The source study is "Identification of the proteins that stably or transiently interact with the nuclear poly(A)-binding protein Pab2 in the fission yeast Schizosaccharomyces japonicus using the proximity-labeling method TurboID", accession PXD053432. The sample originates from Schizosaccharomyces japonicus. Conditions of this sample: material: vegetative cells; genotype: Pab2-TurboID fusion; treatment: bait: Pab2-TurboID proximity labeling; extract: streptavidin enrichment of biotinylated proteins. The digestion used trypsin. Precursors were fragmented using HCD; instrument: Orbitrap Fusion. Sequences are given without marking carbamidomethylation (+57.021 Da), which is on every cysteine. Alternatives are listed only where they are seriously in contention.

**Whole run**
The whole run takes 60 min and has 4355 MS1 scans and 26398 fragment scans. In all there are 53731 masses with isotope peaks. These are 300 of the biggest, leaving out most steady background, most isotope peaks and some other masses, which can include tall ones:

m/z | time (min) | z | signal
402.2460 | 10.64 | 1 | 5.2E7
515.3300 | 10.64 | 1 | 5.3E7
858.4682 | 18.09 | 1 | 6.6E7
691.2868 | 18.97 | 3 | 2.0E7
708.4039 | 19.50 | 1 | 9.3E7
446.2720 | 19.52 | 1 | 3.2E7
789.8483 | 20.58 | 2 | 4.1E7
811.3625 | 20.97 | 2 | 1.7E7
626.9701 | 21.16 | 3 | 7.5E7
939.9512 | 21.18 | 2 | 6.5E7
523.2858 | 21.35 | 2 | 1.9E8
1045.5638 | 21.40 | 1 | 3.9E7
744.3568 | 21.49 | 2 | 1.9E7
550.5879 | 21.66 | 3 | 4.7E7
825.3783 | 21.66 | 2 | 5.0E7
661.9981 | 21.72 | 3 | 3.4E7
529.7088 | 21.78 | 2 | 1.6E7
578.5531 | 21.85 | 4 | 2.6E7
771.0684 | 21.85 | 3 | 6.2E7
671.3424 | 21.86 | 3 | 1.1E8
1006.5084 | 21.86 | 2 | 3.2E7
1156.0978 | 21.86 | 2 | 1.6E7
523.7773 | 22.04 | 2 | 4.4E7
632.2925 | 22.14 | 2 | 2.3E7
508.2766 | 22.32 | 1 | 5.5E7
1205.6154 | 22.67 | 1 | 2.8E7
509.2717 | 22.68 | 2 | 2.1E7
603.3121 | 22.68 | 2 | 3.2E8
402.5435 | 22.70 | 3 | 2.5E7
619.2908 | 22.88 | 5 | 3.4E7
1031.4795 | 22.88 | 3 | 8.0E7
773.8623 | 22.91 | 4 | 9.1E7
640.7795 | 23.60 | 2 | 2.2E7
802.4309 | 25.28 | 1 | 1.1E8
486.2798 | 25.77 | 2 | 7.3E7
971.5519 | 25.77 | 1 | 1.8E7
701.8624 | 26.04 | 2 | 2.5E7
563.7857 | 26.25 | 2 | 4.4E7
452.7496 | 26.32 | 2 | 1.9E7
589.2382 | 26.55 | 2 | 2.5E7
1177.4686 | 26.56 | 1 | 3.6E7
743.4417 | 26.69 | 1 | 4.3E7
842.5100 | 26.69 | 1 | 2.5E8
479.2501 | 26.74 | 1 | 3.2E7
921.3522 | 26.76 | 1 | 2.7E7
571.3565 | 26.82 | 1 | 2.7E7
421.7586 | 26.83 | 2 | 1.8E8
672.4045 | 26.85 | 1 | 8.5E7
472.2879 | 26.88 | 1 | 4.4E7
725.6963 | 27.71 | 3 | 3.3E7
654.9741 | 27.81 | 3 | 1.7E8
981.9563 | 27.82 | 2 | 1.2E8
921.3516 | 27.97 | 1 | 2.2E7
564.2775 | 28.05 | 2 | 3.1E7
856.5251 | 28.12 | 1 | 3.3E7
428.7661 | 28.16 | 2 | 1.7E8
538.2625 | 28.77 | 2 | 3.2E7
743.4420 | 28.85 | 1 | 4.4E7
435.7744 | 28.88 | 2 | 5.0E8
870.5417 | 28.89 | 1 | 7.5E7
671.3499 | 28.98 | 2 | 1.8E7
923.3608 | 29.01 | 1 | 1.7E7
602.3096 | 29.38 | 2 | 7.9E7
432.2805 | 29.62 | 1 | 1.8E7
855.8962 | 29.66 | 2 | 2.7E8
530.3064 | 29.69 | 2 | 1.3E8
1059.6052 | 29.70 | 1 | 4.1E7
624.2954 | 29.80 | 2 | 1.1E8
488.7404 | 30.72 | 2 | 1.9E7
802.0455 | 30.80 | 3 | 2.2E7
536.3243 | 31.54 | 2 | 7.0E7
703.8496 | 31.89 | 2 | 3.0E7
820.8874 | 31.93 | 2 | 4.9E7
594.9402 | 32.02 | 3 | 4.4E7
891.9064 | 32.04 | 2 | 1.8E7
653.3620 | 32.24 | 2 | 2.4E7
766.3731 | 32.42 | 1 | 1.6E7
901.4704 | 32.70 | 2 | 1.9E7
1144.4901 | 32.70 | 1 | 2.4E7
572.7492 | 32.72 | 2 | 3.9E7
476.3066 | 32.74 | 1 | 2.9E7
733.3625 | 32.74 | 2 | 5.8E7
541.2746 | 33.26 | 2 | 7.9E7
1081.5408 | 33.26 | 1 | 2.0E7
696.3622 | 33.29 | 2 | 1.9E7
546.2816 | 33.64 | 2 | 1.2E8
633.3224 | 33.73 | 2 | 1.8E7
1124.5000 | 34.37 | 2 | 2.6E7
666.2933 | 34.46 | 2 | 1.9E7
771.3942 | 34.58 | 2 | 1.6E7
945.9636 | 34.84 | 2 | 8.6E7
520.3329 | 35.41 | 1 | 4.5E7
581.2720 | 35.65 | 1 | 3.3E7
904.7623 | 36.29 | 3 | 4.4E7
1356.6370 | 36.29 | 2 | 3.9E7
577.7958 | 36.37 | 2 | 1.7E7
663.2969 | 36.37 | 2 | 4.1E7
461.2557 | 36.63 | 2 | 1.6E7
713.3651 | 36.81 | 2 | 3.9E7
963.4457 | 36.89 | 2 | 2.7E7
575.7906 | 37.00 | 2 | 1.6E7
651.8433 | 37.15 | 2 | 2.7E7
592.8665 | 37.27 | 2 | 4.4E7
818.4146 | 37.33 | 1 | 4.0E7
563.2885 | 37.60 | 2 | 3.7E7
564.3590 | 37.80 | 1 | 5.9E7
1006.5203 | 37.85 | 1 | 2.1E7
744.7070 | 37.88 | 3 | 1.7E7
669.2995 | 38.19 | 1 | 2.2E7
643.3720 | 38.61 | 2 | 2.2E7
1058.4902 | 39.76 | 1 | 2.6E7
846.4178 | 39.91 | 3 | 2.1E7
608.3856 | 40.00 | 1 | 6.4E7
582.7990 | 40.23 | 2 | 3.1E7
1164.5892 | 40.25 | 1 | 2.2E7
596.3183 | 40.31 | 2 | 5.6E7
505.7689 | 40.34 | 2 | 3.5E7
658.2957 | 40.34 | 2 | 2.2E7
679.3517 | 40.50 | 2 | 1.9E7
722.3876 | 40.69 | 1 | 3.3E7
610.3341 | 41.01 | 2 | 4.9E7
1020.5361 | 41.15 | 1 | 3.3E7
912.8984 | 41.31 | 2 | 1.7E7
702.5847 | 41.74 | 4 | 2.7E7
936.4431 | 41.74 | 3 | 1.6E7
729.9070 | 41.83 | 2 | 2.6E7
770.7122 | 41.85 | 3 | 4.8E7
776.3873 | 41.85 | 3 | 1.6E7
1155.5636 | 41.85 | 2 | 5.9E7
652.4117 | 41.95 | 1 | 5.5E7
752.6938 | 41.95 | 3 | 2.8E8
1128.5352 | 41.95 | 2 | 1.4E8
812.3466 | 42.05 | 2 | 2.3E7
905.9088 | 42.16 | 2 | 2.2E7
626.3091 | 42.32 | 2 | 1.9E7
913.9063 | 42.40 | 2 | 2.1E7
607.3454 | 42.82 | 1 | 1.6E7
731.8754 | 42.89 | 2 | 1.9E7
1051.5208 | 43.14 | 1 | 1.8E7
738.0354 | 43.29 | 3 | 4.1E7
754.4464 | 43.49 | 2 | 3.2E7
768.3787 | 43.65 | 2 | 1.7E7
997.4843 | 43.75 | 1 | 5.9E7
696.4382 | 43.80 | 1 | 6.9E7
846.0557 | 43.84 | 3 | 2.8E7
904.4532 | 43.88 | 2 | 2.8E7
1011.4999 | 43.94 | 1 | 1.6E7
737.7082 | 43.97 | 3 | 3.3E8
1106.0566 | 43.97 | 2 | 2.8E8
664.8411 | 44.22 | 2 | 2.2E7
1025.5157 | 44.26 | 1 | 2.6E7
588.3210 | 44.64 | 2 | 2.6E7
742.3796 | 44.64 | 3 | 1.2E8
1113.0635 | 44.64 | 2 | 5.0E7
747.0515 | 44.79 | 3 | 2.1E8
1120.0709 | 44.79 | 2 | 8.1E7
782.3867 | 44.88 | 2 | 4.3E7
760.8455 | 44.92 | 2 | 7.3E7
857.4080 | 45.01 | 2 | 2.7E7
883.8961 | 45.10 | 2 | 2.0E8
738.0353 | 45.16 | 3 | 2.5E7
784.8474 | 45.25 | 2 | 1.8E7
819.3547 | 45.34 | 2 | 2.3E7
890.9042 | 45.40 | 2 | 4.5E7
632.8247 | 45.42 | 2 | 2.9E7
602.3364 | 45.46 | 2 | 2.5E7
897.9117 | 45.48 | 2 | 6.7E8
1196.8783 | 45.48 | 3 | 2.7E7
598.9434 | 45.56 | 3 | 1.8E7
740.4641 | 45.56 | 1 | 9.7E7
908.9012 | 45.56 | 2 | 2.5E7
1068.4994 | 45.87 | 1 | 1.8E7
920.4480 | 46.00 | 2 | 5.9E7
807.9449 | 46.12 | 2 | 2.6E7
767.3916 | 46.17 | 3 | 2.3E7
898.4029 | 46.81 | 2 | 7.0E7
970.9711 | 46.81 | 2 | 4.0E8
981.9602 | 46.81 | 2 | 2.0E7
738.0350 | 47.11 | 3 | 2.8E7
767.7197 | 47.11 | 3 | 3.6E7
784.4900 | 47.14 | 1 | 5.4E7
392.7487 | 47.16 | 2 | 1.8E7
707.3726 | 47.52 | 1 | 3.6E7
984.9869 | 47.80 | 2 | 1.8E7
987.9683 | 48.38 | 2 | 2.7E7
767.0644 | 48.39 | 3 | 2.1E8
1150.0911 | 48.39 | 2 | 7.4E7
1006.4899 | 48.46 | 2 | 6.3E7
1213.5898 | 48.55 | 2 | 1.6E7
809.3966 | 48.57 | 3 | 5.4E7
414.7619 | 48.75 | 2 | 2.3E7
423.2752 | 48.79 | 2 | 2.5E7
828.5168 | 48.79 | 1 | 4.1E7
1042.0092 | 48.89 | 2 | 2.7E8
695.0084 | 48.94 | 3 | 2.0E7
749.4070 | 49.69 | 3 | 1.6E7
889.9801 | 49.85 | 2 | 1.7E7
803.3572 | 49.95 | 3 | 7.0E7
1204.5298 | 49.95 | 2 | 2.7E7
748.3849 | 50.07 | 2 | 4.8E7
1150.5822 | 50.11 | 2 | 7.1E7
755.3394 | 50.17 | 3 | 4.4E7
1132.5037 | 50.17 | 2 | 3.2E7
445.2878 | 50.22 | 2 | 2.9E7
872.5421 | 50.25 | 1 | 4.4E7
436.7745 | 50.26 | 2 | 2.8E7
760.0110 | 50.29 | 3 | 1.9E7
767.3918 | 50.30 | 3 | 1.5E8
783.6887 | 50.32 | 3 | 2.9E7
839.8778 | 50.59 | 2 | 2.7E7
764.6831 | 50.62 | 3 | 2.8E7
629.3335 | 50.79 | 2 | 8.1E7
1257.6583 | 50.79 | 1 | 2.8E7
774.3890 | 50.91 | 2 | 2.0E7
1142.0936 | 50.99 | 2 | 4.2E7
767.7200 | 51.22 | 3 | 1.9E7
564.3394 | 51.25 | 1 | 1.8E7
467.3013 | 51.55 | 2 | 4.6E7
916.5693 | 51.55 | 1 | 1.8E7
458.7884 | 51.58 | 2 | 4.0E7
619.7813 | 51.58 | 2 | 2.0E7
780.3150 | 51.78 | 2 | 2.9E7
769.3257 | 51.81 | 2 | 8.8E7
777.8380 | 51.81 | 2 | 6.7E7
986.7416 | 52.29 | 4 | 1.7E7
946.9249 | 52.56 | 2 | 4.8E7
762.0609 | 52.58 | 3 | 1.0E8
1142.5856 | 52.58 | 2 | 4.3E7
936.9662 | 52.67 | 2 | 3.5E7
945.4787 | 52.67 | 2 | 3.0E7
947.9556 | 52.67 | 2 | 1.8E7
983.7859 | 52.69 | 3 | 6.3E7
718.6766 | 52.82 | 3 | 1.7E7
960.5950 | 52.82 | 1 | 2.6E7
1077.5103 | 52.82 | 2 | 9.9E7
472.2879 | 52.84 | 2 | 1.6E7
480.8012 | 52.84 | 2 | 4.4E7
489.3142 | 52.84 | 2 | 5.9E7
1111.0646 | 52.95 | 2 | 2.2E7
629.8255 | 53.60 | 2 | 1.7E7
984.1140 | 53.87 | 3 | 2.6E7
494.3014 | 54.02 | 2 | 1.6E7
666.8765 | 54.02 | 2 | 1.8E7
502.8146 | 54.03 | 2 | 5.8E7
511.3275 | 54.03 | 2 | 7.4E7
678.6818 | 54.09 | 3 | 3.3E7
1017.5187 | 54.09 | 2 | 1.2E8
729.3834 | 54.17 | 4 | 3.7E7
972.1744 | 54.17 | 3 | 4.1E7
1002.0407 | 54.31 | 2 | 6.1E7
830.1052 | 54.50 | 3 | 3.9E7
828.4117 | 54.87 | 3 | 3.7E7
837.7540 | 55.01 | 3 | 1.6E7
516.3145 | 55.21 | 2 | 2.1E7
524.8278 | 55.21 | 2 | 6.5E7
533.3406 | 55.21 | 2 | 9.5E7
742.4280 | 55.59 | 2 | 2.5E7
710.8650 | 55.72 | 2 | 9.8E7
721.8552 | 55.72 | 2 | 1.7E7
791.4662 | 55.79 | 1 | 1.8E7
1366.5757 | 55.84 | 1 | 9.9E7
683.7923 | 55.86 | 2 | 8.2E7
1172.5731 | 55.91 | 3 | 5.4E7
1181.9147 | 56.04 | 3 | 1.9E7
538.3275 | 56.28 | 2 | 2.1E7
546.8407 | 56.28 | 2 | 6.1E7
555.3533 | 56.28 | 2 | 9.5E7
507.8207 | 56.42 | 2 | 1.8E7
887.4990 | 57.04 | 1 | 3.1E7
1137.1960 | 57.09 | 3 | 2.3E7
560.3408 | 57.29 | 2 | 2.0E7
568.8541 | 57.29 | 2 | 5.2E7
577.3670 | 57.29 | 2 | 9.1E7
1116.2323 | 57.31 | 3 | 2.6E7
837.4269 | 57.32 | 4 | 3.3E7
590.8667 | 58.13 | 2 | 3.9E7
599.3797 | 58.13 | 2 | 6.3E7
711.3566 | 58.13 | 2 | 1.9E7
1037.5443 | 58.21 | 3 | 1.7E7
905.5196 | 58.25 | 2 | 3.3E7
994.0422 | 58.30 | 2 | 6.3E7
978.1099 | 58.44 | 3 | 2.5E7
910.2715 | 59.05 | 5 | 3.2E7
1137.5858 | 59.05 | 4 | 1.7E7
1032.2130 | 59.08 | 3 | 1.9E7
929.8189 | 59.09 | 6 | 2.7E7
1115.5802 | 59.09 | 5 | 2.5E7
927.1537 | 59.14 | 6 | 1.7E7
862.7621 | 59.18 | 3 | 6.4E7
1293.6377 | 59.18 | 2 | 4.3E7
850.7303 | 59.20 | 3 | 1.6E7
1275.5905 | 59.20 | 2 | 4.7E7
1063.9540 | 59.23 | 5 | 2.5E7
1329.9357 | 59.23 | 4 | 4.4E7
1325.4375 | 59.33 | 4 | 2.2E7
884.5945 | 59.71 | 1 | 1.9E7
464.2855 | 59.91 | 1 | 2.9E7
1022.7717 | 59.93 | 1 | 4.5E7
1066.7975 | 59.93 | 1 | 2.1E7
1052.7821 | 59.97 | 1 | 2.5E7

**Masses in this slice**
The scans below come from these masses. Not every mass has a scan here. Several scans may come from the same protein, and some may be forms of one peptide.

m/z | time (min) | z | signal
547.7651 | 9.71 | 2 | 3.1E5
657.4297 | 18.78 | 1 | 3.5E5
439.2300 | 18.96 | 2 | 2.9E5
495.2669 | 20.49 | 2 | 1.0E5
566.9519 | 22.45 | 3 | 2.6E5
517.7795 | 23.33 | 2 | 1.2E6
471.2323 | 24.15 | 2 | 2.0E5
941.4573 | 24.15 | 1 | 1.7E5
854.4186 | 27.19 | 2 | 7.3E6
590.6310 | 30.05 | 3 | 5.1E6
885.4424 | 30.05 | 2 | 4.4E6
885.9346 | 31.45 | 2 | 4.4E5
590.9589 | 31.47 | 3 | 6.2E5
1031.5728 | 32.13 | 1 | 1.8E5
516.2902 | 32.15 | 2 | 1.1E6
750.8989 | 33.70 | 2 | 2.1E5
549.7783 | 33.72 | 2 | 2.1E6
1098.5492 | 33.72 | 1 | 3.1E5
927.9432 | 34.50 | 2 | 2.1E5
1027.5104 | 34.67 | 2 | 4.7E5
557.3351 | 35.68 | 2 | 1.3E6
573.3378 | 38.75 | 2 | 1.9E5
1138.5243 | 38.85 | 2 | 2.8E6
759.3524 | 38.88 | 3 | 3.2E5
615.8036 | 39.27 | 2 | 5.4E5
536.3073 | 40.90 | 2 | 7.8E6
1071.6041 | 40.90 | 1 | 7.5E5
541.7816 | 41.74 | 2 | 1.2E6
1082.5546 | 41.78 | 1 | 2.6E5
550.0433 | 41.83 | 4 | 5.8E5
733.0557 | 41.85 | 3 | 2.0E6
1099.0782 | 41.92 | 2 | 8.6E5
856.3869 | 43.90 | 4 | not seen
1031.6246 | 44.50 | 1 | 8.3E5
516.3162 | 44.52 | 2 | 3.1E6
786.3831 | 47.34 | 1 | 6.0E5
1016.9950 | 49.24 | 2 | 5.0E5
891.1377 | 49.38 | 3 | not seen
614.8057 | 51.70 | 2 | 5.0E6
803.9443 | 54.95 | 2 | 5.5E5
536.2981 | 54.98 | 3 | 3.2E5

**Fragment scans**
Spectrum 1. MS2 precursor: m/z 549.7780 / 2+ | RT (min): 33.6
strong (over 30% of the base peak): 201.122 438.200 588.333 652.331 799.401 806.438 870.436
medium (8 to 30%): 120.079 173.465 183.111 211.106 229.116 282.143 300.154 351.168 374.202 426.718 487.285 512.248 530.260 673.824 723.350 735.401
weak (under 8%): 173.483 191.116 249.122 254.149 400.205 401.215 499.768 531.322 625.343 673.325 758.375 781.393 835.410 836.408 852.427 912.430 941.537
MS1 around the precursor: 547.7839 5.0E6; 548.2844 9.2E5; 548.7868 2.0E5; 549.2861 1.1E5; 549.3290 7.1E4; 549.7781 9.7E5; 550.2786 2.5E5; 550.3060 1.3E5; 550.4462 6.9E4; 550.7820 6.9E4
Fragment annotation: 351.168 (y3) | 438.200 (y4) | 652.331 (y6) | 799.401 (y7) | 400.205 (y7 2+) | 870.436 (y8) | 229.116 (b2) | 300.154 (b3) | 374.202 (y4-CH4SO) | 487.285 (y5-CH4SO) | 588.333 (y6-CH4SO) | 735.401 (y7-CH4SO) | 781.393 (y7-H2O) | 806.438 (y8-CH4SO) | 852.427 (y8-H2O) | 426.718 (y8-H2O 2+) | 211.106 (b2-H2O) | 282.143 (b3-H2O) | 530.260 (b5-H2O) | 201.122 (a2) | 249.122 (int FT) | 120.079 (imm(F))
Peptide: EVAFTLSGM[Oxidation]K, 99%
From: 60S ribosomal protein L17 (rpl17b, B6JX14)

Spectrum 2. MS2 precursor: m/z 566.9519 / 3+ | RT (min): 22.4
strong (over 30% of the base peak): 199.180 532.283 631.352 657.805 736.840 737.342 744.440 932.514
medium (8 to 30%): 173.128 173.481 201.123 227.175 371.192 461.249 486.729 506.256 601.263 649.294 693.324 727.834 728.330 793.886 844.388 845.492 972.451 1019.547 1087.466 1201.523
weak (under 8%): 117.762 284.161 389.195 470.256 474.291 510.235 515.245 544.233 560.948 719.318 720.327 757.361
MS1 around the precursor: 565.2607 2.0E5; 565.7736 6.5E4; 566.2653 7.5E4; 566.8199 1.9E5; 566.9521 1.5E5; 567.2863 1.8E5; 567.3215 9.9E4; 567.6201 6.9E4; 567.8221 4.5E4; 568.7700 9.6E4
Fragment annotation: 506.256 (y5) | 757.361 (y7) | 844.388 (y8) | 972.451 (y10) | 486.729 (y10 2+) | 1087.466 (y11) | 1201.523 (y12) | 601.263 (y12 2+) | 657.805 (y13 2+) | 693.324 (y14 2+) | 736.840 (y15 2+) | 227.175 (b2) | 649.294 (y13-NH3 2+) | 727.834 (y15-H2O 2+) | 728.330 (y15-NH3 2+) | 199.180 (a2) | 560.948 (p-H2O 3+) | 173.128 (int LS-CO) | 201.123 (int LS) | 737.342 (y15 2+ M+1)
Peptide: LLSALNDGASNHSGSQK, 99%
From: Fungal protein (pdc1, B6K342)

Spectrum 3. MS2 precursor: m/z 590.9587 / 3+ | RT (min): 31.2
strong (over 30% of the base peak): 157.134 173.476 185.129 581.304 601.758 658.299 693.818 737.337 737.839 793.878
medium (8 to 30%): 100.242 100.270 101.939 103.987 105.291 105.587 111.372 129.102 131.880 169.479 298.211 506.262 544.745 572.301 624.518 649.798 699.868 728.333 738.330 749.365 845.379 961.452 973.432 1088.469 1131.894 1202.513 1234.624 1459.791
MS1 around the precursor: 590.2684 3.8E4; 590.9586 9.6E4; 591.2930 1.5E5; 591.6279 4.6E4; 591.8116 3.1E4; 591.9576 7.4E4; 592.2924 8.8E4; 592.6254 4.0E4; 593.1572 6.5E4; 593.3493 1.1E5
Fragment annotation: 506.262 (y5) | 845.379 (y8) | 973.432 (y10) | 1088.469 (y11) | 1202.513 (y12) | 601.758 (y12 2+) | 658.299 (y13 2+) | 693.818 (y14 2+) | 737.337 (y15 2+) | 793.878 (y16 2+) | 185.129 (b2) | 298.211 (b3) | 129.102 (y1-H2O) | 728.333 (y15-H2O 2+) | 157.134 (a2) | 737.839 (y15 2+ M+1)
Peptide: ALLSALNDGASN[Deamidated]HSGSQK, 90%
From: Fungal protein (pdc1, B6K342)

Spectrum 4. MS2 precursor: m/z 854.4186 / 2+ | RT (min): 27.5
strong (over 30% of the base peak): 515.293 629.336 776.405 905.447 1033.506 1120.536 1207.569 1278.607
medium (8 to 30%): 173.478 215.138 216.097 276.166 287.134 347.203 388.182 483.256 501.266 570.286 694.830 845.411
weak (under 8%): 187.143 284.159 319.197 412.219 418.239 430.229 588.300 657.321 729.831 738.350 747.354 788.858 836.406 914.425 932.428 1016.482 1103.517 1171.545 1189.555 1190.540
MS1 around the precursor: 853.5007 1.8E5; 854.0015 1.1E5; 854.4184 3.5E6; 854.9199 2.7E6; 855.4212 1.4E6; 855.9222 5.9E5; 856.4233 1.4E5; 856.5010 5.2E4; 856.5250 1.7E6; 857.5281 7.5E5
Fragment annotation: 276.166 (y2) | 347.203 (y3) | 418.239 (y4) | 515.293 (y5) | 629.336 (y6) | 776.405 (y7) | 905.447 (y8) | 1033.506 (y9) | 1120.536 (y10) | 1207.569 (y11) | 1278.607 (y12) | 747.354 (y14 2+) | 215.138 (b2) | 430.229 (b4) | 501.266 (b5) | 588.300 (b6) | 932.428 (b9) | 1016.482 (y9-NH3) | 1103.517 (y10-NH3) | 1189.555 (y11-H2O) | 1190.540 (y11-NH3) | 694.830 (y13-H2O 2+) | 738.350 (y14-H2O 2+) | 284.159 (b3-H2O) | 412.219 (b4-H2O) | 483.256 (b5-H2O) | 570.286 (b6-H2O) | 657.321 (b7-H2O) | 914.425 (b9-H2O) | 187.143 (a2) | 845.411 (p-H2O 2+) | 216.097 (int SQ) | 287.134 (int SQA) | 388.182 (int TSQA)
Peptide: LTSQASSQEFNPAATR, 99%
From: Fungal protein (pdc1, B6K342)

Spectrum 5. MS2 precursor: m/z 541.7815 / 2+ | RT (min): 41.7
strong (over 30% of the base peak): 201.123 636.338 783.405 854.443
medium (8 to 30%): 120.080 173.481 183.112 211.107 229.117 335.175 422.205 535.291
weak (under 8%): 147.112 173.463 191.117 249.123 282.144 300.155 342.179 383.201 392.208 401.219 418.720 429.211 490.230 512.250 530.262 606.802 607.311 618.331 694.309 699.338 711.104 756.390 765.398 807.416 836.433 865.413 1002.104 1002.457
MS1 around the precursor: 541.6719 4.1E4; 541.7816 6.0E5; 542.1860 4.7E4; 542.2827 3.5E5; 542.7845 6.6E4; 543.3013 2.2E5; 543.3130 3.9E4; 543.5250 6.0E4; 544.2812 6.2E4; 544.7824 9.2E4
Relative to scan 1, the neutral mass is about 15.99 Da lighter. Shared peaks include scan 1's b2 and b3. Shifted by that mass, divided by the ion's charge: that scan's y3 to 335.175, y4 to 422.205, y6 to 636.338, y7 to 783.405, y7 2+ to 392.208.
Fragment annotation: 147.112 (y1) | 335.175 (y3) | 422.205 (y4) | 535.291 (y5) | 636.338 (y6) | 783.405 (y7) | 392.208 (y7 2+) | 854.443 (y8) | 229.117 (b2) | 300.155 (b3) | 618.331 (y6-H2O) | 765.398 (y7-H2O) | 383.201 (y7-H2O 2+) | 836.433 (y8-H2O) | 418.720 (y8-H2O 2+) | 211.107 (b2-H2O) | 282.144 (b3-H2O) | 429.211 (b4-H2O) | 530.262 (b5-H2O) | 201.123 (a2) | 249.123 (int FT) | 120.080 (imm(F))
Peptide: EVAFTLSGMK, 99%
From: 60S ribosomal protein L17 (rpl17b, B6JX14)

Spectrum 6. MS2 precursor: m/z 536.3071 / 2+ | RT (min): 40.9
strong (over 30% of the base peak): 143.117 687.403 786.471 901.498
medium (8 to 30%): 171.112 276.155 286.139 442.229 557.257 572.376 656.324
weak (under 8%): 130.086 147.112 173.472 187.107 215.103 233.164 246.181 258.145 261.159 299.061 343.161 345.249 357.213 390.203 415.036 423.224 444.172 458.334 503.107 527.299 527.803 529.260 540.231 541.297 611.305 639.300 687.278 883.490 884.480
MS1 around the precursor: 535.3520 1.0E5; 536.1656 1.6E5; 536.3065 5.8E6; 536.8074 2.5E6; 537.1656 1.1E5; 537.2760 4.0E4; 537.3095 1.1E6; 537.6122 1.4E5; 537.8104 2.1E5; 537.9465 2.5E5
Fragment annotation: 147.112 (y1) | 246.181 (y2) | 345.249 (y3) | 458.334 (y4) | 572.376 (y5) | 687.403 (y6) | 786.471 (y7) | 901.498 (y8) | 171.112 (b2) | 286.139 (b3) | 130.086 (y1-NH3) | 883.490 (y8-H2O) | 143.117 (a2) | 258.145 (a3) | 527.299 (p-H2O 2+) | 187.107 (int DV-CO) | 215.103 (int DV) | 343.161 (int DNL) | 442.229 (int VDNL) | 444.172 (int DVDN) | 527.803 (p-H2O 2+ M+1)
Peptide: GLDVDNLVVK, 99%
From: 60S ribosomal protein L17 (rpl17b, B6JX14)

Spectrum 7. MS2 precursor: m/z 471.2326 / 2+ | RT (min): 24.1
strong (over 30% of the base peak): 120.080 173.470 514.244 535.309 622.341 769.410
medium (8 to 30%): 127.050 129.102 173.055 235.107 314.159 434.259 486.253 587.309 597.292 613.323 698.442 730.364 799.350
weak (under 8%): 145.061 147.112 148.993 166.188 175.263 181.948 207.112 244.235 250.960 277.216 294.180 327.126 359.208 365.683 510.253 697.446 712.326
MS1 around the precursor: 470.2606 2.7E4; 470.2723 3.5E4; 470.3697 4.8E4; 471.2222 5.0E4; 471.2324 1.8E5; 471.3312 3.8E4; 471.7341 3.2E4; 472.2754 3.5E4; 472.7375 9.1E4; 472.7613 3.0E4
Fragment annotation: 147.112 (y1) | 434.259 (y4) | 535.309 (y5) | 622.341 (y6) | 769.410 (y7) | 173.055 (b2) | 129.102 (y1-H2O) | 145.061 (a2) | 207.112 (int FS-CO) | 235.107 (int FS) | 120.080 (imm(F))
Peptide: GDFSTSSLK, 99%
From: Fungal protein (pdc1, B6K342)

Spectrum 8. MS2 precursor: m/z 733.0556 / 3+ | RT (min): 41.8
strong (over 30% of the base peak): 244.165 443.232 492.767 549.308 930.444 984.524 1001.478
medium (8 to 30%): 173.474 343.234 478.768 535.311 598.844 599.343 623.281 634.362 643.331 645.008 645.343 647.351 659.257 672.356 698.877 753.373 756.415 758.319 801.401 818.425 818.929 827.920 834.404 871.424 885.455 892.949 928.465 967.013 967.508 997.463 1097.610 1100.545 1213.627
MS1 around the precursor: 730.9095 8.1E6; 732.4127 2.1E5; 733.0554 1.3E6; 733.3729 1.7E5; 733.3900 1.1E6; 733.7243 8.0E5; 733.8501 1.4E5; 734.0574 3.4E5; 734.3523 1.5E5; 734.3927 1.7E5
Fragment annotation: 244.165 (y2) | 343.234 (y3) | 672.356 (y6) | 801.401 (y7) | 930.444 (y8) | 1001.478 (y9) | 1100.545 (y10) | 1213.627 (y11) | 643.331 (b6) | 756.415 (b7) | 885.455 (b8) | 443.232 (b8 2+) | 984.524 (b9) | 492.767 (b9 2+) | 1097.610 (b10) | 549.308 (b10 2+) | 598.844 (b11 2+) | 634.362 (b12 2+) | 698.877 (b13 2+) | 827.920 (b15 2+) | 647.351 (int PAHIEV) | 599.343 (b11 2+ M+1)
Peptide: LSHPAHIEVIVAEEEEAVPK, 99%
From: 60S ribosomal protein L17 (rpl17b, B6JX14)

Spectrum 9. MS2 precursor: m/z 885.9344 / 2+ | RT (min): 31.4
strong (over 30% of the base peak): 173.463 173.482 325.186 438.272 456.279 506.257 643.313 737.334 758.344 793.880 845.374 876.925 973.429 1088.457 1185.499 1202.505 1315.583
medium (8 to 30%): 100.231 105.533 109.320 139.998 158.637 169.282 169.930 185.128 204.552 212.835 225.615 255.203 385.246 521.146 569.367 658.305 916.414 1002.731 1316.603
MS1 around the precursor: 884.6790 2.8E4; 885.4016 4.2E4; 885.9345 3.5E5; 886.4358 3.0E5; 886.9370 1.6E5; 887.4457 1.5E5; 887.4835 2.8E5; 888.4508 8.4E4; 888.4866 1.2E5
The same neutral mass as scan 3, in a different charge state and at about the same time. Recurring here: that scan's y5, y8, y10, y11, y12, y13 2+, y15 2+ and y16 2+.
Fragment annotation: 506.257 (y5) | 643.313 (y6) | 758.344 (y7) | 845.374 (y8) | 916.414 (y9) | 973.429 (y10) | 1088.457 (y11) | 1202.505 (y12) | 1315.583 (y13) | 658.305 (y13 2+) | 737.334 (y15 2+) | 793.880 (y16 2+) | 185.128 (b2) | 385.246 (b4) | 456.279 (b5) | 569.367 (b6) | 438.272 (b5-H2O) | 876.925 (p-H2O 2+)
Peptide: ALLSALNDGASN[Deamidated]HSGSQK, 98%
From: Fungal protein (pdc1, B6K342)

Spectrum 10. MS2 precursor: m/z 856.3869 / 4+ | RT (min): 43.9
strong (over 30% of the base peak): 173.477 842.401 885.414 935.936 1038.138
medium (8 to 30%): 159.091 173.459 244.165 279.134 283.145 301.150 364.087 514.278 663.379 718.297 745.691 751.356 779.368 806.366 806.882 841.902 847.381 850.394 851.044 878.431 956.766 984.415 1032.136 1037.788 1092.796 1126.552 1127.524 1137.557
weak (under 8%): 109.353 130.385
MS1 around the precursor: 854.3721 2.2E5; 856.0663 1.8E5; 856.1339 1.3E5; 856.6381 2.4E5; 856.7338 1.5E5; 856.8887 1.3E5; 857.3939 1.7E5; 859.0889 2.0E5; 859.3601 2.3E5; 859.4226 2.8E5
Fragment annotation: 244.165 (y2) | 806.366 (y15 2+) | 841.902 (y16 2+) | 885.414 (y17 2+) | 935.936 (y18 2+) | 1037.788 (y30 3+) | 283.145 (a2) | 842.401 (y16 2+ M+1)
Peptide: FYDETGEHAVSESVTSADVDEVTDHAASEVPK via the M+1 peak, 60%; alternatively something else, 40%
From: CAMK/CAMK1 protein kinase Srk1 (srk1, B6JXF7), if the peptide is right

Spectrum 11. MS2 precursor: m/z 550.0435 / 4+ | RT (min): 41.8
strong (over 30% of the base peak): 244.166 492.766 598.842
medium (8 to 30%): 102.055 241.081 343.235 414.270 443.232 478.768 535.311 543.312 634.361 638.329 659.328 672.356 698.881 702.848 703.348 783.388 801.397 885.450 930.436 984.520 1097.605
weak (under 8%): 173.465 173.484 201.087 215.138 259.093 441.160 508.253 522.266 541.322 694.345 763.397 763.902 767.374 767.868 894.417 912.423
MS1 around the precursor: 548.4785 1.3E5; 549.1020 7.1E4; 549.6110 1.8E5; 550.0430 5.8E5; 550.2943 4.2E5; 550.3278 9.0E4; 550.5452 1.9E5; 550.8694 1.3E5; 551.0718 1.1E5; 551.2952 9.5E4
Same neutral mass as scan 8, in a different charge state and at about the same time. Shared peaks include scan 8's b11 2+, b12 2+, b13 2+, y2, y3, y6, y7 and y8.
Fragment annotation: 244.166 (y2) | 343.235 (y3) | 414.270 (y4) | 543.312 (y5) | 672.356 (y6) | 801.397 (y7) | 930.436 (y8) | 885.450 (b8) | 443.232 (b8 2+) | 984.520 (b9) | 492.766 (b9 2+) | 1097.605 (b10) | 598.842 (b11 2+) | 634.361 (b12 2+) | 698.881 (b13 2+) | 763.397 (b14 2+) | 783.388 (y7-H2O) | 912.423 (y8-H2O) | 201.087 (int AE) | 241.081 (int EE-H2O) | 259.093 (int EE) | 102.055 (imm(E)) | 763.902 (b14 2+ M+1)
Peptide: LSHPAHIEVIVAEEEEAVPK, 99%
From: 60S ribosomal protein L17 (rpl17b, B6JX14)

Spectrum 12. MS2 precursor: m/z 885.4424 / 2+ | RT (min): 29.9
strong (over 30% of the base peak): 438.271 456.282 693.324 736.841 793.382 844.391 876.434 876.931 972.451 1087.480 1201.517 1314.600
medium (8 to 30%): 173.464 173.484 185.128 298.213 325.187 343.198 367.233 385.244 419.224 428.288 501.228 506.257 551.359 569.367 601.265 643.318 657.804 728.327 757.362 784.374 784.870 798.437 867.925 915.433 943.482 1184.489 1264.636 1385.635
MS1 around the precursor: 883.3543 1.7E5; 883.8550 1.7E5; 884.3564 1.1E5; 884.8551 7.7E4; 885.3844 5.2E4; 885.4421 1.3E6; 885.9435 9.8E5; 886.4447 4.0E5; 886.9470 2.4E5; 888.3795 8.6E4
Compared with scan 9, this peptide measures about 0.98 Da lighter. The peaks in common include that scan's b2, b4, b5, b6, y5 and y6. Moved by the same mass: scan 9's y7 to 757.362, y8 to 844.391, y9 to 915.433, y10 to 972.451, y11 to 1087.480.
Fragment annotation: 419.224 (y4) | 506.257 (y5) | 643.318 (y6) | 757.362 (y7) | 844.391 (y8) | 915.433 (y9) | 972.451 (y10) | 1087.480 (y11) | 1201.517 (y12) | 601.265 (y12 2+) | 1314.600 (y13) | 657.804 (y13 2+) | 1385.635 (y14) | 693.324 (y14 2+) | 736.841 (y15 2+) | 793.382 (y16 2+) | 185.128 (b2) | 298.213 (b3) | 385.244 (b4) | 456.282 (b5) | 569.367 (b6) | 798.437 (b8) | 1264.636 (b13) | 1184.489 (y12-NH3) | 728.327 (y15-NH3 2+) | 784.374 (y16-H2O 2+) | 784.870 (y16-NH3 2+) | 367.233 (b4-H2O) | 438.271 (b5-H2O) | 551.359 (b6-H2O) | 428.288 (a5) | 876.434 (p-H2O 2+) | 876.931 (p-NH3 2+)
Peptide: ALLSALNDGASNHSGSQK, 99%
From: Fungal protein (pdc1, B6K342)

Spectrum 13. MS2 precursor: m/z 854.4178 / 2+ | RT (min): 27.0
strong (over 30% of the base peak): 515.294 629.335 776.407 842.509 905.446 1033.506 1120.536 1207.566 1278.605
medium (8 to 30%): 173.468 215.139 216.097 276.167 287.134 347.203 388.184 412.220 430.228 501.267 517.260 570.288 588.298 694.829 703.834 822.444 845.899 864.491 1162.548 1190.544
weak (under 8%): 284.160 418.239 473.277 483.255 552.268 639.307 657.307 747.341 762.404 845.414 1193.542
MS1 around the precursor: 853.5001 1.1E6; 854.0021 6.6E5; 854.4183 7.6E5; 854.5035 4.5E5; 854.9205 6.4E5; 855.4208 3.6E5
The same precursor as scan 4. Shared peaks include scan 4's y5, y6, y7, y8, y9, y10, y11 and y12.
Fragment annotation: 276.167 (y2) | 347.203 (y3) | 418.239 (y4) | 515.294 (y5) | 629.335 (y6) | 776.407 (y7) | 905.446 (y8) | 1033.506 (y9) | 517.260 (y9 2+) | 1120.536 (y10) | 1207.566 (y11) | 1278.605 (y12) | 703.834 (y13 2+) | 215.139 (b2) | 430.228 (b4) | 501.267 (b5) | 588.298 (b6) | 1193.542 (b11) | 1190.544 (y11-NH3) | 694.829 (y13-H2O 2+) | 284.160 (b3-H2O) | 412.220 (b4-H2O) | 483.255 (b5-H2O) | 570.288 (b6-H2O) | 845.414 (p-H2O 2+) | 845.899 (p-NH3 2+) | 216.097 (int SQ) | 287.134 (int SQA) | 388.184 (int TSQA)
Peptide: LTSQASSQEFNPAATR, 99%
From: Fungal protein (pdc1, B6K342)

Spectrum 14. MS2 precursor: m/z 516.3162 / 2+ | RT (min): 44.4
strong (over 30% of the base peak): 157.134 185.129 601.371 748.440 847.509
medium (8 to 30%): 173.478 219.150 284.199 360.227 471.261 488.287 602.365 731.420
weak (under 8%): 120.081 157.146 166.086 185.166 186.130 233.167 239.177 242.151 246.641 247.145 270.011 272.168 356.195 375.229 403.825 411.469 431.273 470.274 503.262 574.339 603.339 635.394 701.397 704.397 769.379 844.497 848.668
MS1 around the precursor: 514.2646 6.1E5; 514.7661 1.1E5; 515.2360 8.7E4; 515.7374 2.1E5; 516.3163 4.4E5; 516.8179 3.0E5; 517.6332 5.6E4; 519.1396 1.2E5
Fragment annotation: 360.227 (y3) | 488.287 (y4) | 601.371 (y5) | 748.440 (y6) | 847.509 (y7) | 185.129 (b2) | 284.199 (b3) | 431.273 (b4) | 470.274 (y4-H2O) | 471.261 (y4-NH3) | 731.420 (y6-NH3) | 157.134 (a2) | 219.150 (int VF-CO) | 242.151 (int LQ) | 247.145 (int VF) | 356.195 (int LQN) | 503.262 (int FLQN) | 120.081 (imm(F)) | 186.130 (b2 M+1)
Peptide: ALVFLQNVK, 99%
From: 60S ribosomal protein L17 (rpl17b, B6JX14)

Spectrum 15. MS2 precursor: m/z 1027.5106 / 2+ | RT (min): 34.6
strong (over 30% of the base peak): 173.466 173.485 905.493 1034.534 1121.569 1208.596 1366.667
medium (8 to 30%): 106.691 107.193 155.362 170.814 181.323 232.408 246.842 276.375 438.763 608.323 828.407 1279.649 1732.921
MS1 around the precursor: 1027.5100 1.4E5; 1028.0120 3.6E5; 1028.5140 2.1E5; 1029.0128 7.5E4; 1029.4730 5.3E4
Fragment annotation: 608.323 (y6) | 905.493 (y9) | 1034.534 (y10) | 1121.569 (y11) | 1208.596 (y12) | 1366.667 (y14) | 828.407 (b9-H2O)
Peptide: AESVTSLSASSEPLSSSTVSK, 90%
From: Fungal protein (pdc1, B6K342)

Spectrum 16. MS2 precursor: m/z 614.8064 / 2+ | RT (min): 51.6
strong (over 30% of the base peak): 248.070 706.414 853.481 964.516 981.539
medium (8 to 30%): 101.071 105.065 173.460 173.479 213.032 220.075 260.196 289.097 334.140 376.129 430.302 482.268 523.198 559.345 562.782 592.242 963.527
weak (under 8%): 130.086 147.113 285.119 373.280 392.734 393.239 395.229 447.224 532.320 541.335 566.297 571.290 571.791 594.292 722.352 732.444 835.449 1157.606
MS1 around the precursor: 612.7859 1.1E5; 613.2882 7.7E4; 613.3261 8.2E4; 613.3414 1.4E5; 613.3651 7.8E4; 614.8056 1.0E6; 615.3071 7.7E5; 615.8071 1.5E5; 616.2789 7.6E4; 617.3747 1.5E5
Fragment annotation: 147.113 (y1) | 260.196 (y2) | 373.280 (y3) | 430.302 (y4) | 559.345 (y5) | 706.414 (y6) | 853.481 (y7) | 981.539 (y8) | 571.290 (y9 2+) | 248.070 (b2) | 376.129 (b3) | 523.198 (b4) | 130.086 (y1-NH3) | 541.335 (y5-H2O) | 963.527 (y8-H2O) | 964.516 (y8-NH3) | 482.268 (y8-H2O 2+) | 220.075 (a2) | 289.097 (int CQ) | 334.140 (int FEG) | 447.224 (int FEGL) | 101.071 (imm(Q)) | 571.791 (y9 2+ M+1)
Peptide: SCQFFEGLLK, 99%
From: 60S ribosomal protein L17 (rpl17b, B6JX14)

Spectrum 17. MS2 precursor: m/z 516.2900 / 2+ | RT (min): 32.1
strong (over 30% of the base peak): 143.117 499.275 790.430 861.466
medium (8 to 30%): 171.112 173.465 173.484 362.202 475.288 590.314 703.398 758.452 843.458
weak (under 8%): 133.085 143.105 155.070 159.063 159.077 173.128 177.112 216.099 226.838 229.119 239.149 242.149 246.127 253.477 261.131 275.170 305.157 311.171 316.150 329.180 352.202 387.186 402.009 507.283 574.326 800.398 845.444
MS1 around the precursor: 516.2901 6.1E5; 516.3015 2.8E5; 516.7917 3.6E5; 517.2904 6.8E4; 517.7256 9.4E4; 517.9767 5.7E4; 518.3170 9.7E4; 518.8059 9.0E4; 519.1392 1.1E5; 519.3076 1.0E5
Fragment annotation: 275.170 (y2) | 362.202 (y3) | 475.288 (y4) | 590.314 (y5) | 703.398 (y6) | 352.202 (y6 2+) | 790.430 (y7) | 861.466 (y8) | 171.112 (b2) | 242.149 (b3) | 329.180 (b4) | 843.458 (y8-H2O) | 311.171 (b4-H2O) | 143.117 (a2) | 507.283 (p-H2O 2+) | 159.077 (int AS) | 216.099 (int SQ) | 229.119 (int LD) | 316.150 (int SLD) | 387.186 (int ASLD)
Peptide: GIASLDISQK, 99%
From: Fungal protein (pdc1, B6K342)

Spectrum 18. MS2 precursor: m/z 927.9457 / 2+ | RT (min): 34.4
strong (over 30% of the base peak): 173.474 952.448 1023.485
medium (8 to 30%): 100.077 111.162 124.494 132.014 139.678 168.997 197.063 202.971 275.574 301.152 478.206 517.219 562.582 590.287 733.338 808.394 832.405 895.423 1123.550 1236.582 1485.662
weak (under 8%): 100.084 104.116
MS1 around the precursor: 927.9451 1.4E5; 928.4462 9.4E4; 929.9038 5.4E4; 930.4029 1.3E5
Fragment annotation: 590.287 (y5) | 808.394 (y7) | 895.423 (y8) | 952.448 (y9) | 1023.485 (y10) | 1236.582 (y12) | 733.338 (b7) | 832.405 (b8) | 301.152 (int SNV)
Peptide: TTITDSNVAGSAFSAEQR, 90%
From: Fungal protein (pdc1, B6K342)

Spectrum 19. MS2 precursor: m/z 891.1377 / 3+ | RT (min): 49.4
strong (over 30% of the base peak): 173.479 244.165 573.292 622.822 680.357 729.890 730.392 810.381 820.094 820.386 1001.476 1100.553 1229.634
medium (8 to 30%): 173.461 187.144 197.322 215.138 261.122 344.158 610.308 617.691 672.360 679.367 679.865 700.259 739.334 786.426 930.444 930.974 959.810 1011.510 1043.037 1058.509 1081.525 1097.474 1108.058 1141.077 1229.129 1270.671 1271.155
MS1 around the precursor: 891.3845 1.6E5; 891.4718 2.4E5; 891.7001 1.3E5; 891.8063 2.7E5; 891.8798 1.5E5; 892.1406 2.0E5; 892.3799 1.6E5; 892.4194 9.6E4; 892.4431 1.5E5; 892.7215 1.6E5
Against scan 8, the neutral mass is about 474.25 Da heavier. Recurring here: scan 8's y2, y6, y8, y9 and y10. Moved by the same mass, divided by the ion's charge: scan 8's b8 2+ to 680.357 (b12 2+ here), b9 2+ to 729.890 (b13 2+ here), b10 2+ to 786.426 (b14 2+ here).
Fragment annotation: 244.165 (y2) | 672.360 (y6) | 930.444 (y8) | 1001.476 (y9) | 1100.553 (y10) | 1229.129 (y22 2+) | 215.138 (b2) | 680.357 (b12 2+) | 729.890 (b13 2+) | 786.426 (b14 2+) | 1270.671 (y23-H2O 2+) | 1271.155 (y23-NH3 2+) | 187.144 (a2) | 730.392 (b13 2+ M+1) | 1229.634 (y22 2+ M+1)
Peptide: ITPYLSHPAHIEVIVAEEEEAVPK, 90%
From: 60S ribosomal protein L17 (rpl17b, B6JX14)

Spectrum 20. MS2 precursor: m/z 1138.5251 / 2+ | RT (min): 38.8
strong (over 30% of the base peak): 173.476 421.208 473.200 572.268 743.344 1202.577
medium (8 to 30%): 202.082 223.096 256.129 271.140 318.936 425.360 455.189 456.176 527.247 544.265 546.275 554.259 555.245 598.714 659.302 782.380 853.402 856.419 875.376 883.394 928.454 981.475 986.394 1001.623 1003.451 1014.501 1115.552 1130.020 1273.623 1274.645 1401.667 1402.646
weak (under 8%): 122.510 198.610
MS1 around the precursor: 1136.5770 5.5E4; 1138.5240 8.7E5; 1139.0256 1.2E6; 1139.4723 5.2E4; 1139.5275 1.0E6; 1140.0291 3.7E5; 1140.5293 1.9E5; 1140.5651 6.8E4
Fragment annotation: 421.208 (y4) | 743.344 (y7) | 856.419 (y8) | 1014.501 (y10) | 1115.552 (y11) | 1202.577 (y12) | 1273.623 (y13) | 1401.667 (y15) | 271.140 (b3) | 473.200 (b5) | 572.268 (b6) | 659.302 (b7) | 875.376 (b9) | 1003.451 (b11) | 455.189 (b5-H2O) | 456.176 (b5-NH3) | 554.259 (b6-H2O) | 555.245 (b6-NH3) | 986.394 (b11-NH3) | 1130.020 (p-NH3 2+) | 202.082 (int NS) | 256.129 (int PSA)
Peptide: GVNSDVSSEGAASTSALHANPSAF, 99%
From: Fungal protein (pdc1, B6K342)

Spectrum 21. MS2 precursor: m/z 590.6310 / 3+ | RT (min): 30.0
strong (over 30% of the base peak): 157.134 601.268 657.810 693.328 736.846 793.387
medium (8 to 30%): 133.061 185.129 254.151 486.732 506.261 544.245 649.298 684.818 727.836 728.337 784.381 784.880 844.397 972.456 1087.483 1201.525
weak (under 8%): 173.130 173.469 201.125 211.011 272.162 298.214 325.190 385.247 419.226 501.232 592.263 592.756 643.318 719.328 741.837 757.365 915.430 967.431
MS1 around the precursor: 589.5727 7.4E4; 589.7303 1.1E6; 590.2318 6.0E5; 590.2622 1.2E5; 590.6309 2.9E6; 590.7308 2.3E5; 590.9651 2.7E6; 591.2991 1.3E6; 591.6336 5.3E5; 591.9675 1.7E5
The same neutral mass as scan 12, in a different charge state and at about the same time. The peaks in common include scan 12's y10, y11, y12, y12 2+, y13 2+, y14 2+, y15 2+ and y16 2+.
Fragment annotation: 419.226 (y4) | 506.261 (y5) | 643.318 (y6) | 757.365 (y7) | 844.397 (y8) | 915.430 (y9) | 972.456 (y10) | 486.732 (y10 2+) | 1087.483 (y11) | 544.245 (y11 2+) | 1201.525 (y12) | 601.268 (y12 2+) | 657.810 (y13 2+) | 693.328 (y14 2+) | 736.846 (y15 2+) | 793.387 (y16 2+) | 185.129 (b2) | 298.214 (b3) | 385.247 (b4) | 592.263 (y12-H2O 2+) | 592.756 (y12-NH3 2+) | 649.298 (y13-NH3 2+) | 684.818 (y14-NH3 2+) | 727.836 (y15-H2O 2+) | 728.337 (y15-NH3 2+) | 784.381 (y16-H2O 2+) | 784.880 (y16-NH3 2+) | 157.134 (a2) | 173.130 (int LS-CO) | 201.125 (int LS) | 254.151 (int LSA-H2O) | 272.162 (int LSA)
Peptide: ALLSALNDGASNHSGSQK, 99%
From: Fungal protein (pdc1, B6K342)

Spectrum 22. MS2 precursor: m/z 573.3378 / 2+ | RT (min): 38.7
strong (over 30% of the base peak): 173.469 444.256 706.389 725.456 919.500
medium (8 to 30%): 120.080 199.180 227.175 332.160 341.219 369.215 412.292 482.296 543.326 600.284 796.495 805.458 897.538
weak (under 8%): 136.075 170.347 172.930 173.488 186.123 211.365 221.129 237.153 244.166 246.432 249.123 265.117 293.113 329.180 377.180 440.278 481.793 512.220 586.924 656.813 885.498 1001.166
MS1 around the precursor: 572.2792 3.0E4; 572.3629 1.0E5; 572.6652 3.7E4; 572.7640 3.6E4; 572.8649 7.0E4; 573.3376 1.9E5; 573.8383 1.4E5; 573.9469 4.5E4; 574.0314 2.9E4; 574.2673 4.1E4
Fragment annotation: 444.256 (y4) | 543.326 (y5) | 706.389 (y6) | 805.458 (y7) | 919.500 (y8) | 227.175 (b2) | 341.219 (b3) | 199.180 (a2) | 369.215 (int VPAT) | 377.180 (int NVY) | 136.075 (imm(Y))
Peptide: LLNVYVPATR, 99%
From: Phenylalanine--tRNA ligase beta subunit (frs1, B6K1U5)

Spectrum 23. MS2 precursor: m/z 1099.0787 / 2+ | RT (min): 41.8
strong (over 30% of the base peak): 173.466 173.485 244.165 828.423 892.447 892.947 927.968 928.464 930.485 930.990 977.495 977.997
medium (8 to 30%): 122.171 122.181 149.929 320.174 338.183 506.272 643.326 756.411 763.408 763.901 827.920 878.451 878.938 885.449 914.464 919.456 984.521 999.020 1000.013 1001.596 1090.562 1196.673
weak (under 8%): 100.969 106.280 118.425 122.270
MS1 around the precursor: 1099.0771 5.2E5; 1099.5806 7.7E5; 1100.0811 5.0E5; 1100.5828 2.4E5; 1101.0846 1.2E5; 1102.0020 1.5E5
Same neutral mass as scan 11, in a different charge state and at about the same time. Recurring here: that scan's b8, b9, b14 2+ and y2.
Fragment annotation: 244.165 (y2) | 930.485 (y17 2+) | 999.020 (y18 2+) | 338.183 (b3) | 506.272 (b5) | 643.326 (b6) | 756.411 (b7) | 885.449 (b8) | 984.521 (b9) | 1196.673 (b11) | 763.408 (b14 2+) | 827.920 (b15 2+) | 892.447 (b16 2+) | 927.968 (b17 2+) | 977.495 (b18 2+) | 320.174 (b3-H2O) | 1090.562 (p-NH3 2+) | 828.423 (b15 2+ M+1) | 892.947 (b16 2+ M+1) | 928.464 (b17 2+ M+1) | 930.990 (y17 2+ M+1) | 977.997 (b18 2+ M+1)
Peptide: LSHPAHIEVIVAEEEEAVPK, 99%
From: 60S ribosomal protein L17 (rpl17b, B6JX14)

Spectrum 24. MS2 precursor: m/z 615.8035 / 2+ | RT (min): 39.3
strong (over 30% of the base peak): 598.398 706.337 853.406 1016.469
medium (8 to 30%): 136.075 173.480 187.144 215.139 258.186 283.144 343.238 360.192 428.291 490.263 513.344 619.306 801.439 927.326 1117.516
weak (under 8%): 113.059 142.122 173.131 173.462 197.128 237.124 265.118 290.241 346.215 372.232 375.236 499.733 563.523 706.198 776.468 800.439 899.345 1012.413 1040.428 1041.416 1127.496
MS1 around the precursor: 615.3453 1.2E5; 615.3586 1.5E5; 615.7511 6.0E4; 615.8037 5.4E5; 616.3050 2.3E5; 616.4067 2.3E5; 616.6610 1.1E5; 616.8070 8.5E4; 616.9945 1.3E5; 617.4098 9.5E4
Fragment annotation: 375.236 (y3) | 490.263 (y4) | 619.306 (y5) | 706.337 (y6) | 853.406 (y7) | 1016.469 (y8) | 1117.516 (y9) | 215.139 (b2) | 499.733 (y8-H2O 2+) | 197.128 (b2-H2O) | 360.192 (b3-H2O) | 187.144 (a2) | 237.124 (int TY-CO) | 265.118 (int TY) | 136.075 (imm(Y))
Peptide: LTYFSEDLSR, 99%
From: CAMK/CAMK1 protein kinase Srk1 (srk1, B6JXF7)

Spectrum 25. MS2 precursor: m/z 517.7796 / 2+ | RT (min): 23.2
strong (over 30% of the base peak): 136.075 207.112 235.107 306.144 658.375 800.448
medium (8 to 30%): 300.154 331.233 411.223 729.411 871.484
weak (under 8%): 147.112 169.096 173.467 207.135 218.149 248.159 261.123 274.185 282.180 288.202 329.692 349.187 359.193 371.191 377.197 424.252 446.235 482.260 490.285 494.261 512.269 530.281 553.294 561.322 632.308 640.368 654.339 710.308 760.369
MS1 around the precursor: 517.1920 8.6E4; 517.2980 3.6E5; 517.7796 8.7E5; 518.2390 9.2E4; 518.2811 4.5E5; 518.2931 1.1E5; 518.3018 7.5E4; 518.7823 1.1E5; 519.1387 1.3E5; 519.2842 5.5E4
Fragment annotation: 147.112 (y1) | 248.159 (y2) | 490.285 (y4) | 561.322 (y5) | 658.375 (y6) | 329.692 (y6 2+) | 729.411 (y7) | 800.448 (y8) | 871.484 (y9) | 235.107 (b2) | 306.144 (b3) | 359.193 (y3-H2O) | 640.368 (y6-H2O) | 207.112 (a2) | 169.096 (int AP) | 282.180 (int PAL) | 411.223 (int PALE) | 512.269 (int PALET) | 136.075 (imm(Y))
Peptide: YAAAPALETK, 99%
From: 60S ribosomal protein L17 (rpl17b, B6JX14)

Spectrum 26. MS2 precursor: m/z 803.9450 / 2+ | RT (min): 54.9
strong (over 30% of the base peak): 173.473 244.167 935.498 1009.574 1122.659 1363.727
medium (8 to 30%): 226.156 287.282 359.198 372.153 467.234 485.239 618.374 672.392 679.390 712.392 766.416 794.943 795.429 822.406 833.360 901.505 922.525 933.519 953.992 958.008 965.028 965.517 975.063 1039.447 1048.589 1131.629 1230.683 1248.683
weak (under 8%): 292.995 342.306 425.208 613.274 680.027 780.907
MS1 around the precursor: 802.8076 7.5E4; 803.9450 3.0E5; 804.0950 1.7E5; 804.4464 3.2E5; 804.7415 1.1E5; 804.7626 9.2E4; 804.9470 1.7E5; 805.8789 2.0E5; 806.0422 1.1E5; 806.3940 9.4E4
Fragment annotation: 244.167 (y2) | 359.198 (y3) | 672.392 (y6) | 922.525 (y8) | 1009.574 (y9) | 1122.659 (y10) | 618.374 (y11 2+) | 372.153 (b4) | 485.239 (b5) | 822.406 (b8) | 935.498 (b9) | 1048.589 (b10) | 1248.683 (b12) | 1363.727 (b13) | 226.156 (y2-H2O) | 766.416 (y14-H2O 2+) | 467.234 (b5-H2O) | 1131.629 (b11-H2O) | 1230.683 (b12-H2O) | 794.943 (p-H2O 2+) | 795.429 (p-NH3 2+)
Peptide: GAQDLISHLLTVDPK, 99%
From: CAMK/CAMK1 protein kinase Srk1 (srk1, B6JXF7)

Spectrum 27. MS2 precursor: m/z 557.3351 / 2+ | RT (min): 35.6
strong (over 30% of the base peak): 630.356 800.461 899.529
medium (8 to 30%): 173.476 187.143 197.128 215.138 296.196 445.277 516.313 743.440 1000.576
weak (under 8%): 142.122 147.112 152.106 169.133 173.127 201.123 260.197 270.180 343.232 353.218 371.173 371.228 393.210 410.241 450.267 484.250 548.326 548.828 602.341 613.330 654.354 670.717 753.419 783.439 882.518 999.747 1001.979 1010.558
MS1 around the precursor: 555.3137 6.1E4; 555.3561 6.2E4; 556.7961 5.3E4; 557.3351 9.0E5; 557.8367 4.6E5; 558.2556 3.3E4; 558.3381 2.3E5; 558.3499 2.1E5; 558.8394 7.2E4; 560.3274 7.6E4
Fragment annotation: 800.461 (y7) | 899.529 (y8) | 450.267 (y8 2+) | 1000.576 (y9) | 215.138 (b2) | 783.439 (y7-NH3) | 197.128 (b2-H2O) | 296.196 (b3-H2O) | 187.143 (a2) | 548.326 (p-H2O 2+) | 173.127 (int TV-CO) | 201.123 (int TV)
Peptide: LTVPLSSIQR, 75%; alternatively something else, 25%
From: Actin cytoskeleton-regulatory complex protein PAN1 (pan1, B6K810), if the peptide is right

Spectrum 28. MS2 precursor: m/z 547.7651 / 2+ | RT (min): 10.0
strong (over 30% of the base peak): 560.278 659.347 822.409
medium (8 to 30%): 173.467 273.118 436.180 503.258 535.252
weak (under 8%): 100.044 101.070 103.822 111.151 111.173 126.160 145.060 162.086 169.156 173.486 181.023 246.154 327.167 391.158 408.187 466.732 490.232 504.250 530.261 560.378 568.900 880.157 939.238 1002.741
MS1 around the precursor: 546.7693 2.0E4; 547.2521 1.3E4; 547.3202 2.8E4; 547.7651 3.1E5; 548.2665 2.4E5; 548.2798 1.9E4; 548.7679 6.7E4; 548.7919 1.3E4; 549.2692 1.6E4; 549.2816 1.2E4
Fragment annotation: 391.158 (b4) | 504.250 (b5) | 101.070 (a2)
Peptide: GAFDISNQSR, 35%; alternatively something else, 65%
From: Actin cytoskeleton-regulatory complex protein PAN1 (pan1, B6K810), if the peptide is right

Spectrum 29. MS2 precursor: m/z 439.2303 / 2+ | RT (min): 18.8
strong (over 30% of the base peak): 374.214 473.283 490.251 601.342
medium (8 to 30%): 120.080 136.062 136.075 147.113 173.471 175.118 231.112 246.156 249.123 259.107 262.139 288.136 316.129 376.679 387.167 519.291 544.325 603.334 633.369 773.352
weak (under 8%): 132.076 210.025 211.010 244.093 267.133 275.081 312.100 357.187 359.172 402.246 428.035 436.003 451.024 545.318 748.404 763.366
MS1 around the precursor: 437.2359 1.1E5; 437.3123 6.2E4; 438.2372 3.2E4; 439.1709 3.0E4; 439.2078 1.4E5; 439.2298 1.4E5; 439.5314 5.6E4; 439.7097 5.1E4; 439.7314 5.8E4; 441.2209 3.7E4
Fragment annotation: 175.118 (y1) | 246.156 (y2) | 374.214 (y3) | 473.283 (y4) | 544.325 (y5) | 601.342 (y6) | 748.404 (y7) | 357.187 (y3-NH3) | 259.107 (b2-H2O) | 316.129 (b3-H2O) | 387.167 (b4-H2O) | 249.123 (a2) | 120.080 (imm(F))
Peptide: EFGAVQAR, 99%
From: 60S ribosomal protein L17 (rpl17b, B6JX14)

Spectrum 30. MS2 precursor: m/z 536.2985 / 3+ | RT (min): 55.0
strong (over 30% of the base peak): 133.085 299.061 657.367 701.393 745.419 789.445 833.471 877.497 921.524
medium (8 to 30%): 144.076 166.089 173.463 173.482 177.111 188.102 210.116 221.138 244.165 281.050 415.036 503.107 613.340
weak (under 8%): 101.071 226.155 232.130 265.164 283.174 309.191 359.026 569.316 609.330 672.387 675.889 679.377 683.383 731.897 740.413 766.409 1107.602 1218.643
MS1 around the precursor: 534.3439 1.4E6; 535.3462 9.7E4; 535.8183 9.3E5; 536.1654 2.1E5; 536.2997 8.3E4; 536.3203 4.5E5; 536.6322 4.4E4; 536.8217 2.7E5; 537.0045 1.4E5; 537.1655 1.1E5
Fragment annotation: 244.165 (y2) | 672.387 (y6) | 675.889 (y12 2+) | 226.155 (y2-H2O) | 101.071 (a2)
Peptide: GAQDLISHLLTVDPK, 60%; alternatively something else, 40%
From: CAMK/CAMK1 protein kinase Srk1 (srk1, B6JXF7), if the peptide is right

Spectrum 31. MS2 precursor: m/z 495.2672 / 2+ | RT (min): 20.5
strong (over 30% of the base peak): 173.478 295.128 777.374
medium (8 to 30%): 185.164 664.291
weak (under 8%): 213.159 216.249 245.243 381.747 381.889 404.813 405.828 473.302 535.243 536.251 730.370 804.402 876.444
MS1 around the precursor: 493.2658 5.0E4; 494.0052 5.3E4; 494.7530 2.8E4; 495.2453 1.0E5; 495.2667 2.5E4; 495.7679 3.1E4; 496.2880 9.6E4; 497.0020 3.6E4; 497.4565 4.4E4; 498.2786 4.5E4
Fragment annotation: 535.243 (y5) | 664.291 (y6) | 777.374 (y7) | 876.444 (y8) | 213.159 (b2) | 185.164 (a2)
Peptide: IVLEESSGR, 99%
From: CAMK/CAMK1 protein kinase Srk1 (srk1, B6JXF7)

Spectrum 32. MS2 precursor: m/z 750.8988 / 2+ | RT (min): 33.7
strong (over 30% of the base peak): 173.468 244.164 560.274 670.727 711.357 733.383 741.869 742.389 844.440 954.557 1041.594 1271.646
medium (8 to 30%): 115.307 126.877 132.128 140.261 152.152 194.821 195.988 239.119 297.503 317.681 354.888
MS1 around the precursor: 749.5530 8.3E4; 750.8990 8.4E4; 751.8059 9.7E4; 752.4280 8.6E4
Fragment annotation: 244.164 (y2) | 954.557 (y9) | 1041.594 (y10) | 1271.646 (y12) | 844.440 (b8) | 742.389 (p-NH3 2+)
Peptide: KTDDSLAIELGNPK, 90%
From: Phenylalanine--tRNA ligase beta subunit (frs1, B6K1U5)

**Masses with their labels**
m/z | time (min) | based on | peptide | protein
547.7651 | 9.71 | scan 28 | GAFDISNQSR (only a guess) | pan1, if the peptide is right
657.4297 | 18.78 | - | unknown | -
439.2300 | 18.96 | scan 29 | EFGAVQAR | rpl17b
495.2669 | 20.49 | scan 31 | IVLEESSGR | srk1
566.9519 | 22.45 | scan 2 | LLSALNDGASNHSGSQK | pdc1
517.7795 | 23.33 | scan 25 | YAAAPALETK | rpl17b
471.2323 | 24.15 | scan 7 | GDFSTSSLK | pdc1
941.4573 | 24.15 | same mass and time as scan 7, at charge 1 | GDFSTSSLK | pdc1
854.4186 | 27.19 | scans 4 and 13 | LTSQASSQEFNPAATR | pdc1
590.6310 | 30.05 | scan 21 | ALLSALNDGASNHSGSQK | pdc1
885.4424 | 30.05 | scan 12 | ALLSALNDGASNHSGSQK | pdc1
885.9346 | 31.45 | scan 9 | ALLSALNDGASN[Deamidated]HSGSQK | pdc1
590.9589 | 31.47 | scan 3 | ALLSALNDGASN[Deamidated]HSGSQK | pdc1
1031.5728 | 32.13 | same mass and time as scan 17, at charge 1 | GIASLDISQK | pdc1
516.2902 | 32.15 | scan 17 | GIASLDISQK | pdc1
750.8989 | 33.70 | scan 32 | KTDDSLAIELGNPK | frs1
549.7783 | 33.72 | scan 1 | EVAFTLSGM[Oxidation]K | rpl17b
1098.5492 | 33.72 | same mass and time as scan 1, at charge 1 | EVAFTLSGM[Oxidation]K | rpl17b
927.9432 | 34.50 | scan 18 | TTITDSNVAGSAFSAEQR | pdc1
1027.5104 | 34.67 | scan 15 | AESVTSLSASSEPLSSSTVSK | pdc1
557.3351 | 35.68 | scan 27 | LTVPLSSIQR (uncertain) | pan1, if the peptide is right
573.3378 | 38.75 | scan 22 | LLNVYVPATR | frs1
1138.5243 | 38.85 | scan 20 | GVNSDVSSEGAASTSALHANPSAF | pdc1
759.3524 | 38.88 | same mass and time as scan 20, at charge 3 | GVNSDVSSEGAASTSALHANPSAF | pdc1
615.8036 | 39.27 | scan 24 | LTYFSEDLSR | srk1
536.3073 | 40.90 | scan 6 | GLDVDNLVVK | rpl17b
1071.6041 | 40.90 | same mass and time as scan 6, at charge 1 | GLDVDNLVVK | rpl17b
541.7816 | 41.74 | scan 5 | EVAFTLSGMK | rpl17b
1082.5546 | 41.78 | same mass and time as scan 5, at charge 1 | EVAFTLSGMK | rpl17b
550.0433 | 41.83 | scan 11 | LSHPAHIEVIVAEEEEAVPK | rpl17b
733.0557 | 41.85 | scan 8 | LSHPAHIEVIVAEEEEAVPK | rpl17b
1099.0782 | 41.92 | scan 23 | LSHPAHIEVIVAEEEEAVPK | rpl17b
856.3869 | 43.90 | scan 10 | FYDETGEHAVSESVTSADVDEVTDHAASEVPK via the M+1 peak (uncertain) | srk1, if the peptide is right
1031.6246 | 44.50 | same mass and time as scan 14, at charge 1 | ALVFLQNVK | rpl17b
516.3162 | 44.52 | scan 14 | ALVFLQNVK | rpl17b
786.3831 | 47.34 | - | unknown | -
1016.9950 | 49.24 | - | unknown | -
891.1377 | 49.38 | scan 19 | ITPYLSHPAHIEVIVAEEEEAVPK | rpl17b
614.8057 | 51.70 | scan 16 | SCQFFEGLLK | rpl17b
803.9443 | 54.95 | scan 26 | GAQDLISHLLTVDPK | srk1
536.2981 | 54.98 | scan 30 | GAQDLISHLLTVDPK (uncertain) | srk1, if the peptide is right

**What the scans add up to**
- Scans 1, 5, 6, 8, 11, 14, 16, 19, 23, 25 and 29: 8 peptides of 60S ribosomal protein L17 (rpl17b, B6JX14). These scans cover residues 4-13, 31-40, 44-52, 75-82, 87-96, 106-115 and 136-159 of its 186 residues.
- Scans 2, 3, 4, 7, 9, 12, 13, 15, 17, 18, 20 and 21: 8 peptides of Fungal protein (pdc1, B6K342). These scans cover residues 18-33, 35-52, 57-80, 87-95, 114-144 and 171-188 of its 1019 residues.
- Scans 22 and 32: 2 peptides of Phenylalanine--tRNA ligase beta subunit (frs1, B6K1U5). These scans cover residues 335-344 and 419-432 of its 589 residues.
- Scans 24, 26 and 31: 3 peptides of CAMK/CAMK1 protein kinase Srk1 (srk1, B6JXF7). These scans cover residues 77-85, 195-204 and 363-377 of its 545 residues. Scans 10 and 30 may belong here too.